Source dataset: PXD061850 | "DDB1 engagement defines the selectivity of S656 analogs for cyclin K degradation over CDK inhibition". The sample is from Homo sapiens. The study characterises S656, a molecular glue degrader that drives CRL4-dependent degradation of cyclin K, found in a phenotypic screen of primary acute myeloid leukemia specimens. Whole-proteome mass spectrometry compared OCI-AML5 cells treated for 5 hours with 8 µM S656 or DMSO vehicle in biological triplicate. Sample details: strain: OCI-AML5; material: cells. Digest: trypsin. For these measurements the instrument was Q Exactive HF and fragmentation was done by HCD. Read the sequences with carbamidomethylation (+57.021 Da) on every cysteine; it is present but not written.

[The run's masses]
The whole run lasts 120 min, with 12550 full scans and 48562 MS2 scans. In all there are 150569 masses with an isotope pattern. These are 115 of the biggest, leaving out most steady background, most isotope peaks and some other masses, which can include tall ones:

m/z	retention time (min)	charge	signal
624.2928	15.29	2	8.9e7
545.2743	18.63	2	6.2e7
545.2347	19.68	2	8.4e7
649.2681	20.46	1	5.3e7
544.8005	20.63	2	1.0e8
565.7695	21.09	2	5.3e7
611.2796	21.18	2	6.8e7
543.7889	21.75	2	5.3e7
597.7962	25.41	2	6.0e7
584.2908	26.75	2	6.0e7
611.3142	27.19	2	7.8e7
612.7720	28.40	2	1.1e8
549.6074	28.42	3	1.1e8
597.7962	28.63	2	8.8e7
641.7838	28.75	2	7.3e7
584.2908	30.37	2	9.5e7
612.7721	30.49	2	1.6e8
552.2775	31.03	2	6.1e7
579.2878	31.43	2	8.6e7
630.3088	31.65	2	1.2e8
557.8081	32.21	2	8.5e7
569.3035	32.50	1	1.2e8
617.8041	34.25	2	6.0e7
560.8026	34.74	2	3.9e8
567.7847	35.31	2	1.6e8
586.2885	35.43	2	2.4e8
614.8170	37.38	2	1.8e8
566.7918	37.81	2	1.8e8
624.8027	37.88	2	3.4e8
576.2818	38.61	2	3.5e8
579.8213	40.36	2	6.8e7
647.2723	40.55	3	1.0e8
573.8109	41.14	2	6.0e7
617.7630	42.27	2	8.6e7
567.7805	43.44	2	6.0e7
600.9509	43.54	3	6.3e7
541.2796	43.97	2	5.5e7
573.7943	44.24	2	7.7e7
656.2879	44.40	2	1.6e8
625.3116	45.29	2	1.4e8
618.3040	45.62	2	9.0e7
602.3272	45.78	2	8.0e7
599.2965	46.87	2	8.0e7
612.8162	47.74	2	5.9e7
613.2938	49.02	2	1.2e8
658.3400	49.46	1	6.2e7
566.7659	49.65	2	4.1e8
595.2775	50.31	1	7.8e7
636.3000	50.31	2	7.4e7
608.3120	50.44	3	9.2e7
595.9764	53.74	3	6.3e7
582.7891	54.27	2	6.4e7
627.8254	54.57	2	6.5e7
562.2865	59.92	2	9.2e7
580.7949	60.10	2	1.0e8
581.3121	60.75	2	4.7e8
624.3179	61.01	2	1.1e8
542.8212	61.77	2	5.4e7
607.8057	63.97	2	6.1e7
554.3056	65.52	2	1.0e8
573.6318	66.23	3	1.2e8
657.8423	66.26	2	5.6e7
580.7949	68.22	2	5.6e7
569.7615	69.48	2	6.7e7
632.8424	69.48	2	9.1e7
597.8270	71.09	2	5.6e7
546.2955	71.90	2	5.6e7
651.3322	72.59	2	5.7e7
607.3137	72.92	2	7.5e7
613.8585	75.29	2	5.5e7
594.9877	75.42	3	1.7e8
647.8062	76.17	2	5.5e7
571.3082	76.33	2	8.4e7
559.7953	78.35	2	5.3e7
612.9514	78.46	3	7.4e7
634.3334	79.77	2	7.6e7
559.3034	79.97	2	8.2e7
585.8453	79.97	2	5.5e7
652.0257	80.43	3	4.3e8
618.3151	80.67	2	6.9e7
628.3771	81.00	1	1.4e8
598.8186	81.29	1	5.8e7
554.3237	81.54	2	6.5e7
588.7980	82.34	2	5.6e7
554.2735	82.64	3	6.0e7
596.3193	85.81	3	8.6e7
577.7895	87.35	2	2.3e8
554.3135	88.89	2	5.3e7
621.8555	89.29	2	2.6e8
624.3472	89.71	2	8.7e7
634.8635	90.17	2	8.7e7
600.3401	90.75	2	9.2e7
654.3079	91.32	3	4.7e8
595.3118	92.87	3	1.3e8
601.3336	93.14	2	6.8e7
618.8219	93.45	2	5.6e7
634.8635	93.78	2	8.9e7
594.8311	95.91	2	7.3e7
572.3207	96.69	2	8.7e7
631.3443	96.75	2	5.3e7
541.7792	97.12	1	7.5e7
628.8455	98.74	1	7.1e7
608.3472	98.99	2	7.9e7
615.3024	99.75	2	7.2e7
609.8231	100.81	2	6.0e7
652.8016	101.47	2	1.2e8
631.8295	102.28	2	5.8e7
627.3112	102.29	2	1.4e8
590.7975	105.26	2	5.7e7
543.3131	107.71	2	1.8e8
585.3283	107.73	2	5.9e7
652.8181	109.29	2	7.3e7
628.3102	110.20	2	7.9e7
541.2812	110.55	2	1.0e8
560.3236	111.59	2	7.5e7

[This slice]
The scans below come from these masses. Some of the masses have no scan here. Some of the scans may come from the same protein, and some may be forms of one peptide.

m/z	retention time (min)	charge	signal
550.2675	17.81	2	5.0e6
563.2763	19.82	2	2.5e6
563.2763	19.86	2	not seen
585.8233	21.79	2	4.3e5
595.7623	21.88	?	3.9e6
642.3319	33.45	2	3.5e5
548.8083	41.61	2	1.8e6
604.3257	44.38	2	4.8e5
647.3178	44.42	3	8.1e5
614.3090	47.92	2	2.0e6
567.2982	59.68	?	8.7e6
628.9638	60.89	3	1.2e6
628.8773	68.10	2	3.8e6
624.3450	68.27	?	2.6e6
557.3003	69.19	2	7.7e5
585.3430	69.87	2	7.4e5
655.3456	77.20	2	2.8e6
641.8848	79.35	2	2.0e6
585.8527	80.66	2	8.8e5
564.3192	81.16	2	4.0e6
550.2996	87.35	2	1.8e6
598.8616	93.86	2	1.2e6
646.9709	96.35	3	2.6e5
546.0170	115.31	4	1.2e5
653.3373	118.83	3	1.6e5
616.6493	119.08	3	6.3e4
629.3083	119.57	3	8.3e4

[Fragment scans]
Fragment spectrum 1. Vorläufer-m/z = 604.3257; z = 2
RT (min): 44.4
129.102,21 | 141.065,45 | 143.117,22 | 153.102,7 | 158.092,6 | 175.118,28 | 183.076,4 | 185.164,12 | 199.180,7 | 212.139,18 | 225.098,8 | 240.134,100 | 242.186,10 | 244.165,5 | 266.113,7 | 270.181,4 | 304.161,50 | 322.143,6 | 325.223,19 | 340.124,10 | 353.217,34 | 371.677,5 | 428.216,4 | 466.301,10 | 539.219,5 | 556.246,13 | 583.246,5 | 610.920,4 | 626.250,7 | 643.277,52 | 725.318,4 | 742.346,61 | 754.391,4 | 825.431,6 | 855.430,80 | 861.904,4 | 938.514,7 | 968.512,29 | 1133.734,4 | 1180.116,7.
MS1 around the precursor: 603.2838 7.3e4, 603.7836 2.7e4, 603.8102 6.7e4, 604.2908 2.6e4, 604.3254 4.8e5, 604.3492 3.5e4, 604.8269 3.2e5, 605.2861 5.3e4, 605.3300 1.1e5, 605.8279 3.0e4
Peak annotations:
141.065 b2
158.092 y1-NH3
175.118 y1
212.139 a3
225.098 int. SH
240.134 b3
270.181 int. GVI
304.161 y2
322.143 y5²⁺
325.223 a4
340.124 int. SHD
353.217 b4
371.677 y6²⁺
428.216 y7²⁺
466.301 b5
539.219 y4-NH3
556.246 y4
626.250 y5-NH3
643.277 y5
725.318 y6-NH3
742.346 y6
855.430 y7
968.512 y8
ID: (+26)-GGVILVSHDER, 90%
Source protein: ATP-binding cassette sub-family F member 3 (ABCF3, Q9NUQ8)

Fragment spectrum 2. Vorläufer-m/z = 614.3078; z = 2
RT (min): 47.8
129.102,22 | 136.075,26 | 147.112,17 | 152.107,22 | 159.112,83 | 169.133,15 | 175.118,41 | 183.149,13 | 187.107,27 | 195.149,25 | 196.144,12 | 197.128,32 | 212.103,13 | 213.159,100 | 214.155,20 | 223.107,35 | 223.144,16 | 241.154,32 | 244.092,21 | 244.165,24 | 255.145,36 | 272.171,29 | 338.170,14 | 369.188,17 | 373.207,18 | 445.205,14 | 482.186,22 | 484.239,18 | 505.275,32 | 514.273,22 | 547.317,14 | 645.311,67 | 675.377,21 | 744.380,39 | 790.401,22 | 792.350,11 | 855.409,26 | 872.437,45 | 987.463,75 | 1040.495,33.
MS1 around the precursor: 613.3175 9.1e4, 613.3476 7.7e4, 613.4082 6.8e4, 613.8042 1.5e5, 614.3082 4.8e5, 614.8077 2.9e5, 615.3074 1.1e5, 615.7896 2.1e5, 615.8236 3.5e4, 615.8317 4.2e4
Peak annotations:
175.118 y1
212.103 int. NP
213.159 a2
223.144 b2-H2O
241.154 b2
244.092 int. DQ
255.145 y2-NH3
272.171 y2
338.170 b3-H2O
369.188 y3-NH3
484.239 b4
514.273 y4
645.311 y5
744.380 y6
855.409 y7-NH3
872.437 y7
987.463 y8
ID: (+26)-LTDQVMQNPR, 85%
Source protein: Nucleosome assembly protein 1-like 4 (NAP1L4, Q99733)

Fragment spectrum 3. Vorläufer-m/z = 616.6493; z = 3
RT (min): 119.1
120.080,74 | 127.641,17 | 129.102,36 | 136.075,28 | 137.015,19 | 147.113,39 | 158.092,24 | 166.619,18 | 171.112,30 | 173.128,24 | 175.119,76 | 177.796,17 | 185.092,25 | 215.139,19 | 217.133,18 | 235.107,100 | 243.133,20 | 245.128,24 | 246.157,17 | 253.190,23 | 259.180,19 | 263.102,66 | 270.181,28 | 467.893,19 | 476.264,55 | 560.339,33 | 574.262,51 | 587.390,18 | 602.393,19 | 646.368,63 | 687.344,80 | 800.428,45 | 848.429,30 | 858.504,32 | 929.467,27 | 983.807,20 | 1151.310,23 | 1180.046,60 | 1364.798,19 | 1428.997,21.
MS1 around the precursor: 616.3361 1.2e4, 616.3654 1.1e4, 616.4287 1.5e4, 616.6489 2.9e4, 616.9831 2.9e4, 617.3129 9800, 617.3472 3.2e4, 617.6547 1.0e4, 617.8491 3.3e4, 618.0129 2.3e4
Peak annotations:
120.080 imm F
158.092 y1-NH3
175.119 y1
246.157 y2
476.264 y4
574.262 b4
646.368 y6
687.344 b5
800.428 b6
848.429 y8
929.467 b7
ID: (+26)-RFDEILEASDGIMVAR, 80%
Source protein: Pyruvate kinase PKM (PKM, P14618), if the peptide is right

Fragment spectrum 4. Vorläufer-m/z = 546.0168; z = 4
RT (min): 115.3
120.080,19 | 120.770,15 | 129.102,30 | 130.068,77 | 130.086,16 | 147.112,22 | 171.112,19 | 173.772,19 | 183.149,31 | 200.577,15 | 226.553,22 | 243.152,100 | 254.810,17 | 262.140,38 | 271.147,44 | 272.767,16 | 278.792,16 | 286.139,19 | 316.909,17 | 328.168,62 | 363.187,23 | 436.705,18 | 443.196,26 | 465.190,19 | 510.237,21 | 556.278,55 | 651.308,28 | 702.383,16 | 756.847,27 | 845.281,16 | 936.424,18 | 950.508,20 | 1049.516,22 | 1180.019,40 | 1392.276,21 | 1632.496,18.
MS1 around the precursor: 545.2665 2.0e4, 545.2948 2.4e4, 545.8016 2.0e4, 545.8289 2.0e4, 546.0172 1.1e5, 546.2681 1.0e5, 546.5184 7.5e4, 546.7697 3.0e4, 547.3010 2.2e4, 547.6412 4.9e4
Peak annotations:
120.080 imm F
129.102 y1-H2O
130.086 y1-NH3
147.112 y1
171.112 int. GL
243.152 a2
262.140 y2
271.147 b2
286.139 int. GLD
328.168 b3
363.187 y3
556.278 b5
756.847 y14²⁺
936.424 y8
1049.516 y9
ID: (+26)-IMGLDLPDGGHLTHGFMTDK, 40%
Source protein: Serine hydroxymethyltransferase, cytosolic (SHMT1, P34896), if the peptide is right

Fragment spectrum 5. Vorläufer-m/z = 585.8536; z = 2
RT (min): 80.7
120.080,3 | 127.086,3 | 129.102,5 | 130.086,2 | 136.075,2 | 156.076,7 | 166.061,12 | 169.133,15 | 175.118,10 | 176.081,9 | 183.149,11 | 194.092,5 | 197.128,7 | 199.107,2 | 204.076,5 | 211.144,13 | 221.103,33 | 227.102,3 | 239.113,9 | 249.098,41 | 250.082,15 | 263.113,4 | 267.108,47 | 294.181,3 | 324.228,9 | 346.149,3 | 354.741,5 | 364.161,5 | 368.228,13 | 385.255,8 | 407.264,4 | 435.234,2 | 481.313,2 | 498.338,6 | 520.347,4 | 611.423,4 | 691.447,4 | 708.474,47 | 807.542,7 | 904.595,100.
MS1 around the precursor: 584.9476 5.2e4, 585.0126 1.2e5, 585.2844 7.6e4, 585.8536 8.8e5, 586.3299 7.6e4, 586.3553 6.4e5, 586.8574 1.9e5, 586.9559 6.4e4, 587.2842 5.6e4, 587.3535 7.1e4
Peak annotations:
169.133 int. PV-CO
175.118 y1
183.149 int. PL-CO
197.128 int. PV
211.144 int. PL
239.113 a2
249.098 b2-H2O
267.108 b2
294.181 int. PVP
324.228 int. PLL
346.149 b3-H2O
354.741 y6²⁺
364.161 b3
368.228 y3-NH3
385.255 y3
407.264 int. PVPL
481.313 y4-NH3
498.338 y4
520.347 int. PVPLL
611.423 y5
691.447 y6-NH3
708.474 y6
807.542 y7
904.595 y8
ID: EHPVPLLPIR, 99%
Source protein: Hematopoietic lineage cell-specific protein (HCLS1, P14317)

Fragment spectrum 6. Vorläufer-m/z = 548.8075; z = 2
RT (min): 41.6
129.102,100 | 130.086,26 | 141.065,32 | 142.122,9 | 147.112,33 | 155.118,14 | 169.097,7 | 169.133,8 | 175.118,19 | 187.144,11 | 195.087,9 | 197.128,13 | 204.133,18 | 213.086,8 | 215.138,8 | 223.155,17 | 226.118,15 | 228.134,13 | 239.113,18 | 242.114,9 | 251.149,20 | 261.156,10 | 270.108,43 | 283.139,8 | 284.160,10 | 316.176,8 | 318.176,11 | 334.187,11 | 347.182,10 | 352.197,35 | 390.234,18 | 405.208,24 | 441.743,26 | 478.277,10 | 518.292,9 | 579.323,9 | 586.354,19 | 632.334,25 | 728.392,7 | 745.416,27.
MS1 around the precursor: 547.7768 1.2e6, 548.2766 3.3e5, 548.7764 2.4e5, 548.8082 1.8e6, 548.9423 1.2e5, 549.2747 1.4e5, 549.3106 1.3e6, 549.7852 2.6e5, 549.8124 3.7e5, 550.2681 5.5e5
Peak annotations:
129.102 y1-H2O
130.086 y1-NH3
147.112 y1
187.144 a2
197.128 b2-H2O
215.138 b2
261.156 y2
318.176 y3
334.187 b3-H2O
352.197 b3
405.208 y4
441.743 y8²⁺
478.277 int. HLNL
518.292 y5
579.323 b5
632.334 y6
728.392 y7-NH3
745.416 y7
ID: LTHLNLSGNK, 99%
Source protein: Acidic leucine-rich nuclear phosphoprotein 32 family member A (ANP32A, P39687) (or a close relative)

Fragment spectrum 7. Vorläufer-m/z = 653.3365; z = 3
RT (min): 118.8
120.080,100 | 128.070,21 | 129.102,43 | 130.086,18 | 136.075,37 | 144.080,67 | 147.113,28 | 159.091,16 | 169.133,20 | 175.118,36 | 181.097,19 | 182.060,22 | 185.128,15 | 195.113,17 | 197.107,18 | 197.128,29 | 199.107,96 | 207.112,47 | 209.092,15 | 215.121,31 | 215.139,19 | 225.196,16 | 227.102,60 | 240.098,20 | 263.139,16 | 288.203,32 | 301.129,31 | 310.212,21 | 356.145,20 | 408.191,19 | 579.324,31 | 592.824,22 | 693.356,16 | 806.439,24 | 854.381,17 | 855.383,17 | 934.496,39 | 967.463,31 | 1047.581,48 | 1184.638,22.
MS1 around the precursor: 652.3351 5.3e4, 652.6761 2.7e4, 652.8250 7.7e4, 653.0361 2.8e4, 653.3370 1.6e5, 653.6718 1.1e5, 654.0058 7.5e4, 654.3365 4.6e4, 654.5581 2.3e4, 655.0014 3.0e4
Peak annotations:
120.080 imm F
128.070 a1
136.075 imm Y
175.118 y1
185.128 int. AI
199.107 a2
209.092 b2-H2O
227.102 b2
288.203 y2
301.129 int. YH
356.145 b3
592.824 y9²⁺
693.356 y5
806.439 y6
934.496 y7
1047.581 y8
1184.638 y9
ID: (+26)-EAEAAIYHLQLFEELR, 90%
Source protein: Pyruvate kinase PKM (PKM, P14618)

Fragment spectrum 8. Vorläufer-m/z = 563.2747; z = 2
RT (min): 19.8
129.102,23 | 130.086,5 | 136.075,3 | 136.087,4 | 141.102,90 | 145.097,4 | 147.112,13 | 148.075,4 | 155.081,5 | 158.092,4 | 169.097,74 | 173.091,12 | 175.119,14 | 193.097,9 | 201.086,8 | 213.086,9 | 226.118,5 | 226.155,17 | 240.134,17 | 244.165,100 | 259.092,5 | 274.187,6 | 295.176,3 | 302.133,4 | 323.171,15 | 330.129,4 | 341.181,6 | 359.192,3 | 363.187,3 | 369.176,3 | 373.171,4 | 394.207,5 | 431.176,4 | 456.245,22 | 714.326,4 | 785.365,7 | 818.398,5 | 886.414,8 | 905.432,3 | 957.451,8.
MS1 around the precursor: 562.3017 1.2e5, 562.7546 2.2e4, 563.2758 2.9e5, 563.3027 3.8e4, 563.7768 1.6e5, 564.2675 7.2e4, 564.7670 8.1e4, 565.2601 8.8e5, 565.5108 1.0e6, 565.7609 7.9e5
Peak annotations:
129.102 y1-H2O
130.086 y1-NH3
141.102 a2
145.097 int. AT-CO
147.112 y1
155.081 int. AT-H2O
169.097 b2
173.091 int. AT
201.086 int. AE
213.086 int. PD
226.155 y2-H2O
240.134 b3
244.165 y2
259.092 int. EE
302.133 int. TAE
323.171 b4-H2O
330.129 int. AEE
341.181 b4
359.192 y3
373.171 int. ATAE
394.207 b5-H2O
431.176 int. TAEE
456.245 y4
714.326 y6
785.365 y7
886.414 y8
957.451 y9
ID: (+26)-AAATAEEPDPK, 90%
Source protein: Nucleosome assembly protein 1-like 4 (NAP1L4, Q99733)

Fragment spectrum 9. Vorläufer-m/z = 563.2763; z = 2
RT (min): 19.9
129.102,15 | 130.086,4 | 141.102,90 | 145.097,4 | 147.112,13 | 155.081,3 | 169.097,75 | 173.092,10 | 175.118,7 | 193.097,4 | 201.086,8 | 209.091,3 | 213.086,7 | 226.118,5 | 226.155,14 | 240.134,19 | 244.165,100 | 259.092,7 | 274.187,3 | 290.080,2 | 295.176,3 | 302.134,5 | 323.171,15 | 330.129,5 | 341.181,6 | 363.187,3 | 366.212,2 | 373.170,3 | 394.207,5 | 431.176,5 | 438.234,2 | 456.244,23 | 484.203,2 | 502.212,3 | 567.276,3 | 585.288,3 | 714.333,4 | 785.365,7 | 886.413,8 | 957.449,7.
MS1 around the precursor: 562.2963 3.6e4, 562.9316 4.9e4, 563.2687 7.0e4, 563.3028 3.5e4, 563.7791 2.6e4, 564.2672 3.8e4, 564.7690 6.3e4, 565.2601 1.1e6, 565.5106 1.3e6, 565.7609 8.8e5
Same precursor as scan 8 and at about the same time. Recurring here: that scan's b4, y1, y2, y4, y6, y7, y8 and y9.
Peak annotations:
129.102 y1-H2O
130.086 y1-NH3
141.102 a2
145.097 int. AT-CO
147.112 y1
155.081 int. AT-H2O
169.097 b2
173.092 int. AT
201.086 int. AE
213.086 int. PD
226.155 y2-H2O
240.134 b3
244.165 y2
259.092 int. EE
302.134 int. TAE
323.171 b4-H2O
330.129 int. AEE
341.181 b4
373.170 int. ATAE
394.207 b5-H2O
431.176 int. TAEE
438.234 y4-H2O
456.244 y4
567.276 y5-H2O
585.288 y5
714.333 y6
785.365 y7
886.413 y8
957.449 y9
ID: (+26)-AAATAEEPDPK, 90%
Source protein: Nucleosome assembly protein 1-like 4 (NAP1L4, Q99733)

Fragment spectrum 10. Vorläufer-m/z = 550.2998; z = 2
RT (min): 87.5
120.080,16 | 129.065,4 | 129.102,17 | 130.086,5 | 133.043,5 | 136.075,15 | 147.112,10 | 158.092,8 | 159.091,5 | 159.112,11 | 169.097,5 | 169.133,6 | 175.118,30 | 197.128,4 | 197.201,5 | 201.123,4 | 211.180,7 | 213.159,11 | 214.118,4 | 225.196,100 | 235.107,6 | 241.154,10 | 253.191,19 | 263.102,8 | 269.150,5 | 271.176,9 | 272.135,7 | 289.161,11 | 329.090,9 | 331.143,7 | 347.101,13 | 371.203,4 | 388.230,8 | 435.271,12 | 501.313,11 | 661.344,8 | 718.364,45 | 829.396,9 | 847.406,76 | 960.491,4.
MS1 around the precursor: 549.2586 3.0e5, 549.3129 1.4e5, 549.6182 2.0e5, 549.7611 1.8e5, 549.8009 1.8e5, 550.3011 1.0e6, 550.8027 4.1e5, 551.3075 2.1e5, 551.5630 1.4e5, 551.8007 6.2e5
Peak annotations:
133.043 imm C(cam)
158.092 y1-NH3
175.118 y1
213.159 int. LV
214.118 int. VGG
225.196 a2
253.191 b2
272.135 y3-NH3
289.161 y3
329.090 int. EGC-H2O
331.143 int. GCL
347.101 int. EGC
371.203 y4-NH3
388.230 y4
501.313 y5
661.344 y6
718.364 y7
829.396 y8-H2O
847.406 y8
960.491 y9
ID: (+26)-LLEGCLVGGR, 85%
Source protein: NADH dehydrogenase [ubiquinone] flavoprotein 1, mitochondrial (NDUFV1, P49821)

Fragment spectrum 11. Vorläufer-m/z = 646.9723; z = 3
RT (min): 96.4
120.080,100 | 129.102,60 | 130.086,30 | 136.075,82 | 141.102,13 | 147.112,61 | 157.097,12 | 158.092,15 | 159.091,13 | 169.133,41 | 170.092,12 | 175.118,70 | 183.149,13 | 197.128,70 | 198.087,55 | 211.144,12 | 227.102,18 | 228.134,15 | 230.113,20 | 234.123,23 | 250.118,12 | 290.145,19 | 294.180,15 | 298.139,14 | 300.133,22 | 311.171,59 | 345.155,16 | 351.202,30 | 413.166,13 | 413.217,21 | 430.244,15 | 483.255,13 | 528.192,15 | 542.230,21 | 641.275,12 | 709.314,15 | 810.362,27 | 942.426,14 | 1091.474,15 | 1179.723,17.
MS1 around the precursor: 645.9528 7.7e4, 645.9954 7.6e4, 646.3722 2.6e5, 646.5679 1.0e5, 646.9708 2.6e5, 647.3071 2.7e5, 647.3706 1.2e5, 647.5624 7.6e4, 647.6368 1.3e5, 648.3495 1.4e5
Peak annotations:
120.080 imm F
129.102 y1-H2O
130.086 y1-NH3
136.075 imm Y
147.112 y1
169.133 a2
197.128 b2
228.134 int. LN
294.180 y2
311.171 b3
351.202 y3
709.314 y7
810.362 y8
1091.474 y11
ID: (+26)-IGNFLNYGSHTGDADGFK, 40%
Source protein: Inverted formin-2 (INF2, Q27J81), if the peptide is right

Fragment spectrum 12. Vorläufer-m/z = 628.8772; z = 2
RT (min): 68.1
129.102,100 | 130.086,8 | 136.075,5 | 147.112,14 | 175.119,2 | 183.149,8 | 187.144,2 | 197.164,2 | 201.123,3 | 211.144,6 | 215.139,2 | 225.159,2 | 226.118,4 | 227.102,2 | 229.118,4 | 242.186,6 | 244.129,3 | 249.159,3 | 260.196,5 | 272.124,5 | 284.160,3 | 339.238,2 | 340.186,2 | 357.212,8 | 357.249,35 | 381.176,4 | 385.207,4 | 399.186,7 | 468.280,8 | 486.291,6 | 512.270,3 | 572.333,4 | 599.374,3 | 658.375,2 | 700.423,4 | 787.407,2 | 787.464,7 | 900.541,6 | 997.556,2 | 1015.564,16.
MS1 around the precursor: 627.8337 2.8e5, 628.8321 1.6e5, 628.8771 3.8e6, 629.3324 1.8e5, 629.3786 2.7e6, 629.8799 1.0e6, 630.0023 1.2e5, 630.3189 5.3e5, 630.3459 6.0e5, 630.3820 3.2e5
Peak annotations:
129.102 y1-H2O
130.086 y1-NH3
147.112 y1
183.149 int. PL-CO
187.144 int. TI-CO
201.123 int. LS
211.144 int. PL
215.139 int. TI
225.159 b2-NH3
227.102 int. EP
229.118 int. DL
242.186 b2
244.129 int. KD
260.196 y2
339.238 y3-H2O
340.186 b3-NH3
357.212 b3
357.249 y3
468.280 y4-H2O
486.291 y4
572.333 y10²⁺
599.374 y5
658.375 b6
700.423 y6
900.541 y8
997.556 b9
1015.564 y9
ID: IKDLSTIEPLK, 50%; else LKDISTLEPLK, 50%
Leucine and isoleucine cannot be told apart here.
Source protein: Acidic leucine-rich nuclear phosphoprotein 32 family member A (ANP32A, P39687) (or a close relative)

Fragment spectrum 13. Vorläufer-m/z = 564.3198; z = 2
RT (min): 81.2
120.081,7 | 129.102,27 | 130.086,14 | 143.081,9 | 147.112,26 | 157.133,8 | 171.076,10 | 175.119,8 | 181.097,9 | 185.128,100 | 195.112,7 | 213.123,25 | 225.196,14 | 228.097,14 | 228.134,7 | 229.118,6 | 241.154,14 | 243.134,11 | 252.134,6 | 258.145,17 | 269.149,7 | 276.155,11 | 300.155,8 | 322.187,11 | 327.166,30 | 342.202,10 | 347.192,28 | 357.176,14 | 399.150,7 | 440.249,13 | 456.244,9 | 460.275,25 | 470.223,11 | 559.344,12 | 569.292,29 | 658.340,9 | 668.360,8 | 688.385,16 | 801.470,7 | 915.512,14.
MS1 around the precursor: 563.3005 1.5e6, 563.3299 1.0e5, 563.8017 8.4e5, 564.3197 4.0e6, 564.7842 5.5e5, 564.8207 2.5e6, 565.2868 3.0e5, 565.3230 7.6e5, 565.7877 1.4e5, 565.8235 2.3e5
Peak annotations:
129.102 y1-H2O
130.086 y1-NH3
147.112 y1
185.128 a2
195.112 b2-H2O
213.123 b2
228.134 int. GGL
229.118 int. EV
243.134 int. LE
252.134 b3-H2O
258.145 y2-H2O
276.155 y2
300.155 int. GLE
327.166 b4
342.202 int. LEV
347.192 y3
357.176 int. GGLE
440.249 b5
460.275 y4
559.344 y5
569.292 b6
668.360 b7
688.385 y6
801.470 y7
915.512 y9
ID: (+26)-VSGGLEVLAEK, 90%
Source protein: Acidic leucine-rich nuclear phosphoprotein 32 family member A (ANP32A, P39687) (or a close relative)

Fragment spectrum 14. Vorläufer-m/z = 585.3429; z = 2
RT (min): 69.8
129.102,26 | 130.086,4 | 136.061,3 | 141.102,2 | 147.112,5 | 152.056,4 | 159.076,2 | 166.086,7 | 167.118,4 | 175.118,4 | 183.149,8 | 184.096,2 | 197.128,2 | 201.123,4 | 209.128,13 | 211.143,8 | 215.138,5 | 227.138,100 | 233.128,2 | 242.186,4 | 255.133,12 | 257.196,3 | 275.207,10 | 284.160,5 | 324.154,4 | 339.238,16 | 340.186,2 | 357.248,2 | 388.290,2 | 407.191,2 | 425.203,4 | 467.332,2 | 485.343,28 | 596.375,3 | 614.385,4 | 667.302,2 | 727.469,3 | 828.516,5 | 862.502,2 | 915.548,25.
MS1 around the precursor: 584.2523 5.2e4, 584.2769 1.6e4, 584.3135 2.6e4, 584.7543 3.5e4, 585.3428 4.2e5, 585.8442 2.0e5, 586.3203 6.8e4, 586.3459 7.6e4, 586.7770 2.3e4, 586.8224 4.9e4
Peak annotations:
129.102 y1-H2O
130.086 y1-NH3
147.112 y1
183.149 int. PL-CO
197.128 int. TI-H2O
201.123 int. LS
211.143 int. PL
215.138 int. TI
227.138 a2
242.186 int. LK
255.133 b2
257.196 y2-H2O
275.207 y2
324.154 b3-H2O
339.238 int. PLK
340.186 int. IEP
388.290 y3
425.203 b4-H2O
467.332 y4-H2O
485.343 y4
596.375 y5-H2O
614.385 y5
727.469 y6
828.516 y7
915.548 y8
ID: (+26)-DLSTIEPLKK, 45%; else (+26)-DISTLEPLKK, 45%
Leucine and isoleucine cannot be told apart here.
Source protein: Acidic leucine-rich nuclear phosphoprotein 32 family member A (ANP32A, P39687) (or a close relative)

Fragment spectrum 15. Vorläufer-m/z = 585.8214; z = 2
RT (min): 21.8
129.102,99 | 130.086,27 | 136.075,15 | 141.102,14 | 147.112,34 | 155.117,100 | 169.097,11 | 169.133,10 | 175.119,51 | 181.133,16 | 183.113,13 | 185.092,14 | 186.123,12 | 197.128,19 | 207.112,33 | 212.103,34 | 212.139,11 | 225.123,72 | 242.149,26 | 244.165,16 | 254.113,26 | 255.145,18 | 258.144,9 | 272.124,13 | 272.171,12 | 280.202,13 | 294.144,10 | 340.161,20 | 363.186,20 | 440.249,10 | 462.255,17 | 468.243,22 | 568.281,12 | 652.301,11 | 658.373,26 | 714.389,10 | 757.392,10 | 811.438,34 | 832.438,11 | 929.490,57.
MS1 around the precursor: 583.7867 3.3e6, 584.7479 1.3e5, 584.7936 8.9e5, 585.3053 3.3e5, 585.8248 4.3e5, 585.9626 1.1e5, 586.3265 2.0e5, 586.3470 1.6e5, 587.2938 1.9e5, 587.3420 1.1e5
Peak annotations:
129.102 y1-H2O
130.086 y1-NH3
147.112 y1
225.123 b2-NH3
242.149 b2
254.113 int. PSS-H2O
258.144 y2-H2O
272.124 int. PSS
363.186 y3
462.255 y4
468.243 int. PSSPV
658.373 y6
832.438 y8
929.490 y9
ID: (+26)-SKPSSPVVSEK, 80%
Source protein: SAM and SH3 domain-containing protein 3 (SASH3, O75995), if the peptide is right

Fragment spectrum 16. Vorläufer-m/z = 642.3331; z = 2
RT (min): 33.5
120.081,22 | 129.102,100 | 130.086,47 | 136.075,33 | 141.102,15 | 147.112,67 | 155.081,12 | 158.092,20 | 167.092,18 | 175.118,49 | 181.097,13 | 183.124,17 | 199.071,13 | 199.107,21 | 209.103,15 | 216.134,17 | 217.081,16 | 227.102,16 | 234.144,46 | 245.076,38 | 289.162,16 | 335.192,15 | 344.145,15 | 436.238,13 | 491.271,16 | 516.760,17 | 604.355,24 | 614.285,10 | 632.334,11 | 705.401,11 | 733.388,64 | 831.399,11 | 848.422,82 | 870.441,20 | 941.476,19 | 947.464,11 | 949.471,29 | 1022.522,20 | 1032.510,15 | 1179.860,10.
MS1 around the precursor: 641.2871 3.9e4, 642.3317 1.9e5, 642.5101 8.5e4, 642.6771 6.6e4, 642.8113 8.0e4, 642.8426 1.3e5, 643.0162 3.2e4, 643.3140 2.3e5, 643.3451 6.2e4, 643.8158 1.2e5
Peak annotations:
129.102 y1-H2O
130.086 y1-NH3
147.112 y1
155.081 int. GP
183.124 b1
199.071 int. DT-H2O
216.134 y2-H2O
217.081 int. DT
234.144 y2
245.076 int. ED
335.192 y3
436.238 y4
491.271 b5
516.760 b10-H2O²⁺
604.355 b6
831.399 b8-NH3
848.422 b8
947.464 y9
949.471 b9
1032.510 b10-H2O
ID: (+26)-RGPPGLEDTTSK, 85%
Source protein: Ubiquitin carboxyl-terminal hydrolase 19 (USP19, O94966)

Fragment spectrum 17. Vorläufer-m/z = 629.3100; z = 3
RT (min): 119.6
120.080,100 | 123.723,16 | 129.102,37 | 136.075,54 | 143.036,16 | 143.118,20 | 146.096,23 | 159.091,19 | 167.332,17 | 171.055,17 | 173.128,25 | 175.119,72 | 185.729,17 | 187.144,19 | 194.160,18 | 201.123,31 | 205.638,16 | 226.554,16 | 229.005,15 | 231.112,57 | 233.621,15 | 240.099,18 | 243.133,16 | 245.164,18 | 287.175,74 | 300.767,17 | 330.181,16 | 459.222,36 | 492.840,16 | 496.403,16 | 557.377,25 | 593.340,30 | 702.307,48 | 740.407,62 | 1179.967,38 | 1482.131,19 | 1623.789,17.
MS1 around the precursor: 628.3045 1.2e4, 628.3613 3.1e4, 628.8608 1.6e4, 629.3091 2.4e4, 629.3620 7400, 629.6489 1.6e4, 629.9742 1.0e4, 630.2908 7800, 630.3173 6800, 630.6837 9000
Peak annotations:
120.080 imm F
146.096 a1
175.119 y1
231.112 b2
330.181 b3
459.222 b4
593.340 y5
702.307 b6
740.407 y6
ID: (+26)-FGVEQDVDMVFASFIR, 40%
Source protein: Pyruvate kinase PKM (PKM, P14618), if the peptide is right

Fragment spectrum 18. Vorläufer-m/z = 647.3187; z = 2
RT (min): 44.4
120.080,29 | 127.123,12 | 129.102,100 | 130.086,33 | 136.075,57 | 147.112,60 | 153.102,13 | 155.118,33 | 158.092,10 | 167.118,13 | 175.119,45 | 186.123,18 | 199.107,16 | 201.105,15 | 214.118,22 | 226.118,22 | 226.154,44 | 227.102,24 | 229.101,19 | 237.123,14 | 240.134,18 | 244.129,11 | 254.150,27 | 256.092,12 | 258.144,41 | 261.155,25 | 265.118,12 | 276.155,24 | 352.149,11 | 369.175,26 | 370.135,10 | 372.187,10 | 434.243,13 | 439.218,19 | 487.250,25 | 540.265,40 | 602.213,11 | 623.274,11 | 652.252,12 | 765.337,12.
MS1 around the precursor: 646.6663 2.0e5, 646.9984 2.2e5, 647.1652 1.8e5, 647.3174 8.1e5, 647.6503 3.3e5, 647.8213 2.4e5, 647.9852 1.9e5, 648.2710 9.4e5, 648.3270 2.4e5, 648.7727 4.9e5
Peak annotations:
129.102 y1-H2O
130.086 y1-NH3
136.075 imm Y
147.112 y1
226.154 a2
237.123 b2-NH3
254.150 b2
258.144 y2-H2O
265.118 int. TY
276.155 y2
352.149 b3-NH3
369.175 b3
439.218 y3
540.265 y4
623.274 b6-H2O
ID: (+26)-LNDGSQITYEK, 85%
Source protein: Apoptosis-inducing factor 1, mitochondrial (AIFM1, O95831)

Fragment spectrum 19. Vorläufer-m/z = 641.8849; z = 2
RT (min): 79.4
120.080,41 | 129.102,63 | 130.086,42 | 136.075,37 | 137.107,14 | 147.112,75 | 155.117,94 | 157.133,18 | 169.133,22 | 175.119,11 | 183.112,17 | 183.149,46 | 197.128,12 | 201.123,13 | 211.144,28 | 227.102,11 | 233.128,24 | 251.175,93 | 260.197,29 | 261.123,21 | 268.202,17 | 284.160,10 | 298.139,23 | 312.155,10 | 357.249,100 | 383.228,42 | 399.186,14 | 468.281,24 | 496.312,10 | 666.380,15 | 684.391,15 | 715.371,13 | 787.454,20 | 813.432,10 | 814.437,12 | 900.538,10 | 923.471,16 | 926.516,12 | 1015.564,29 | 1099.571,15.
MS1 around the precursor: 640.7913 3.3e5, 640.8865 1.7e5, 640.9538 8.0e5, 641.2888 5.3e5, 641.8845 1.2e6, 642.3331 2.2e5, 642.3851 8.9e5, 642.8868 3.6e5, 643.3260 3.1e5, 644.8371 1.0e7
Peak annotations:
129.102 y1-H2O
130.086 y1-NH3
147.112 y1
183.112 int. LS-H2O
183.149 int. PL-CO
201.123 int. LS
211.144 int. PL
227.102 int. EP
251.175 b2-NH3
260.197 y2
268.202 b2
357.249 y3
383.228 b3
468.281 y4-H2O
496.312 b4
666.380 b6-H2O
684.391 b6
787.454 y7
900.538 y8
926.516 b8
1015.564 y9
ID: (+26)-IKDLSTIEPLK, 45%; else (+26)-LKDISTLEPLK, 45%
Leucine and isoleucine cannot be told apart here.
Source protein: Acidic leucine-rich nuclear phosphoprotein 32 family member A (ANP32A, P39687) (or a close relative)

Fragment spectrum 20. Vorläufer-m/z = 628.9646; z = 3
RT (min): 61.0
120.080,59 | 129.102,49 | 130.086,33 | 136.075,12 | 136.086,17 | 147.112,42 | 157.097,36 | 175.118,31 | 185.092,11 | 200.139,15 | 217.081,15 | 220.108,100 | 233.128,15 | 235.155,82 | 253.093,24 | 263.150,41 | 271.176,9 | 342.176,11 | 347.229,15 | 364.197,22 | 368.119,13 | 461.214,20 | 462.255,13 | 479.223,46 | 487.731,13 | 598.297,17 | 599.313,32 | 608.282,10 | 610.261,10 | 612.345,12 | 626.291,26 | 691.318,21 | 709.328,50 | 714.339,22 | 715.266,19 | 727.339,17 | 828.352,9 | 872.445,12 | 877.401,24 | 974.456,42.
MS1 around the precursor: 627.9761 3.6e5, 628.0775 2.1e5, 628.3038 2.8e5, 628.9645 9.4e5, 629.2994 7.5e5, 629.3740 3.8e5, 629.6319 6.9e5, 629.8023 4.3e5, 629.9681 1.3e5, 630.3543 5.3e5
Peak annotations:
120.080 imm F
129.102 y1-H2O
130.086 y1-NH3
136.075 imm Y
147.112 y1
157.097 int. PS-CO
185.092 int. PS
217.081 int. TD
235.155 a2
253.093 int. DH
263.150 b2
347.229 y3
364.197 b3
368.119 int. DHD
461.214 b4-H2O
462.255 y4
479.223 b4
487.731 y8²⁺
598.297 a5
599.313 y5
608.282 b5-H2O
626.291 b5
709.328 b6-H2O
714.339 y6
715.266 int. PYDHDS
727.339 b6
877.401 y7
974.456 y8
ID: (+26)-VHTDFTPSPYDHDSLK, 90%
Source protein: SAM and SH3 domain-containing protein 3 (SASH3, O75995)

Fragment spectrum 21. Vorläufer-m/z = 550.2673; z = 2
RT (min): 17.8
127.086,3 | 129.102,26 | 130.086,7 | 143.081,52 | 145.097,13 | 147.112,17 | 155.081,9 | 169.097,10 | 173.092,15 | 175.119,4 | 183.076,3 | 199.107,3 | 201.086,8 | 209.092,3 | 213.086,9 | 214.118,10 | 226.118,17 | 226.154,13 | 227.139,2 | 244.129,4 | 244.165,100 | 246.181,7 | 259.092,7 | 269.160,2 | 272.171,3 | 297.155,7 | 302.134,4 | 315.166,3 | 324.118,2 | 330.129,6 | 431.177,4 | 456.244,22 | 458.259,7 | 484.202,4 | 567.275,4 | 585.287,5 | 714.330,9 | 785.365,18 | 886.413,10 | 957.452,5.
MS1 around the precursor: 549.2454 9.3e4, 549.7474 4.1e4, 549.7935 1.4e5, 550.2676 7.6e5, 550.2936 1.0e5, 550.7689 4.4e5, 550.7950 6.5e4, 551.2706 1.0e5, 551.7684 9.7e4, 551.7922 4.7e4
Compared with scan 8, this peptide measures about 26.01 Da lighter. The peaks in common include scan 8's y1, y2, y4, y6, y7, y8 and y9. Moved by the same mass: scan 8's b2 to 143.081, b3 to 214.118, b4 to 315.166.
Peak annotations:
129.102 y1-H2O
130.086 y1-NH3
143.081 b2
145.097 int. AT-CO
147.112 y1
155.081 int. AT-H2O
173.092 int. AT
183.076 int. AE-H2O
201.086 int. AE
213.086 int. PD
214.118 b3
226.118 int. AAT-H2O
226.154 y2-H2O
227.139 y2-NH3
244.129 int. AAT
244.165 y2
259.092 int. EE
297.155 b4-H2O
302.134 int. TAE
315.166 b4
330.129 int. AEE
431.177 int. TAEE
456.244 y4
567.275 y5-H2O
585.287 y5
714.330 y6
785.365 y7
886.413 y8
957.452 y9
ID: AAATAEEPDPK, 99%
Source protein: Nucleosome assembly protein 1-like 4 (NAP1L4, Q99733)

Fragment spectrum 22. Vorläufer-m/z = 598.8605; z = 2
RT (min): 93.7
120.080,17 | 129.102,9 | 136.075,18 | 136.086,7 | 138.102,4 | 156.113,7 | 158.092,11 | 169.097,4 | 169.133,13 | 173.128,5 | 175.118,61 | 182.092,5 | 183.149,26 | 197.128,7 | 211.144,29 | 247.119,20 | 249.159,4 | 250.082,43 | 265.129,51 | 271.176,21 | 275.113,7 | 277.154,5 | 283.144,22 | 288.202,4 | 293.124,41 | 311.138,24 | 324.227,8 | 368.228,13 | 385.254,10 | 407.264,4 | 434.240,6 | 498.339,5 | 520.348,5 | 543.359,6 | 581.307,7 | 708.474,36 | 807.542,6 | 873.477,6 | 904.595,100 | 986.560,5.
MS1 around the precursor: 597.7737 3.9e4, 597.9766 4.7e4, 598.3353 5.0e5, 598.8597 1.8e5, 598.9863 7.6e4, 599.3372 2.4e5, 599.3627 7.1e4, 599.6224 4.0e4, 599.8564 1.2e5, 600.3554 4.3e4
Against scan 5, the neutral mass is about 26.01 Da heavier. Recurring here: scan 5's y1, y3, y4, y6, y7 and y8. Shifted by that mass: scan 5's b2 to 293.124.
Peak annotations:
158.092 y1-NH3
169.133 int. PV-CO
175.118 y1
183.149 int. PL-CO
197.128 int. PV
211.144 int. PL
265.129 a2
271.176 y2-NH3
275.113 b2-H2O
288.202 y2
293.124 b2
324.227 int. PLL
368.228 y3-NH3
385.254 y3
407.264 int. PVPL
498.339 y4
520.348 int. PVPLL
708.474 y6
807.542 y7
904.595 y8
ID: (+26)-EHPVPLLPIR, 85%
Source protein: Hematopoietic lineage cell-specific protein (HCLS1, P14317)

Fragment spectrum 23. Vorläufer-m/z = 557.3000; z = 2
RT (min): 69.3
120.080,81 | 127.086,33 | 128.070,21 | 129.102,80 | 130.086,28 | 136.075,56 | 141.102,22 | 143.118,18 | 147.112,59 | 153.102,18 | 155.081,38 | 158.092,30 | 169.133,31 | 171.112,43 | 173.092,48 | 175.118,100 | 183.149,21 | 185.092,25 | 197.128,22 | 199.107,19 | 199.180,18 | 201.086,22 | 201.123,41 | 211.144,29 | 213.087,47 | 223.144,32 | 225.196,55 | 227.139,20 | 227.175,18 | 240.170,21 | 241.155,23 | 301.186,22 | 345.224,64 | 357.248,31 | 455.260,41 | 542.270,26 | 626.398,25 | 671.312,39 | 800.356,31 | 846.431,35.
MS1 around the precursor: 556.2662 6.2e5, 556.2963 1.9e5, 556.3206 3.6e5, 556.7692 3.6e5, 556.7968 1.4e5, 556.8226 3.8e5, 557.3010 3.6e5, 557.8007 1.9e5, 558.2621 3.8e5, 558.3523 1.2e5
Peak annotations: no assignments
ID: not identified

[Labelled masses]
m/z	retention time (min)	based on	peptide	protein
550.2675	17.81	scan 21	AAATAEEPDPK	NAP1L4
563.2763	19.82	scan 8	(+26)-AAATAEEPDPK	NAP1L4
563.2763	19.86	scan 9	(+26)-AAATAEEPDPK	NAP1L4
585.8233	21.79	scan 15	(+26)-SKPSSPVVSEK (uncertain)	SASH3, if the peptide is right
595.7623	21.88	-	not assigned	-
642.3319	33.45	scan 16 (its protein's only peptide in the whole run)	(+26)-RGPPGLEDTTSK	USP19 (rests on one peptide)
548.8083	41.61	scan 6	LTHLNLSGNK	ANP32A (or a close relative)
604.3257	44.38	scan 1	(+26)-GGVILVSHDER	ABCF3
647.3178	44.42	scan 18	(+26)-LNDGSQITYEK	AIFM1
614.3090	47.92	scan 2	(+26)-LTDQVMQNPR	NAP1L4
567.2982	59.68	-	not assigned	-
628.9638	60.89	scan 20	(+26)-VHTDFTPSPYDHDSLK	SASH3
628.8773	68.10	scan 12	IKDLSTIEPLK (I or L uncertain)	ANP32A (or a close relative)
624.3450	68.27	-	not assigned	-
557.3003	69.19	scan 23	not assigned	-
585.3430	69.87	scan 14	(+26)-DLSTIEPLKK (I or L uncertain)	ANP32A (or a close relative)
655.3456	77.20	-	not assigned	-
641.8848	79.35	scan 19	(+26)-IKDLSTIEPLK (I or L uncertain)	ANP32A (or a close relative)
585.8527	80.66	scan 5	EHPVPLLPIR	HCLS1
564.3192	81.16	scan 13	(+26)-VSGGLEVLAEK	ANP32A (or a close relative)
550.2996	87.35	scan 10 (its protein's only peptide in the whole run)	(+26)-LLEGCLVGGR	NDUFV1 (rests on one peptide)
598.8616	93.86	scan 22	(+26)-EHPVPLLPIR	HCLS1
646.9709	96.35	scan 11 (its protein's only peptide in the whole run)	(+26)-IGNFLNYGSHTGDADGFK (only a guess)	INF2, if the peptide is right (rests on one peptide)
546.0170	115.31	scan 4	(+26)-IMGLDLPDGGHLTHGFMTDK (only a guess)	SHMT1, if the peptide is right
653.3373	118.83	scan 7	(+26)-EAEAAIYHLQLFEELR	PKM
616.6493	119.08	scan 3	(+26)-RFDEILEASDGIMVAR (uncertain)	PKM, if the peptide is right
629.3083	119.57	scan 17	(+26)-FGVEQDVDMVFASFIR (only a guess)	PKM, if the peptide is right

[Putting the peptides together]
- Scans 2, 8, 9 and 21: 2 peptides of Nucleosome assembly protein 1-like 4 (NAP1L4, Q99733). These scans cover residues 27-36 and 147-157 of its 375 residues.
- Scans 6, 12, 13, 14 and 19: 4 peptides of Acidic leucine-rich nuclear phosphoprotein 32 family member A (ANP32A, P39687). These scans cover residues 76-86 and 90-111 of its 249 residues. Each could also come from a close relative.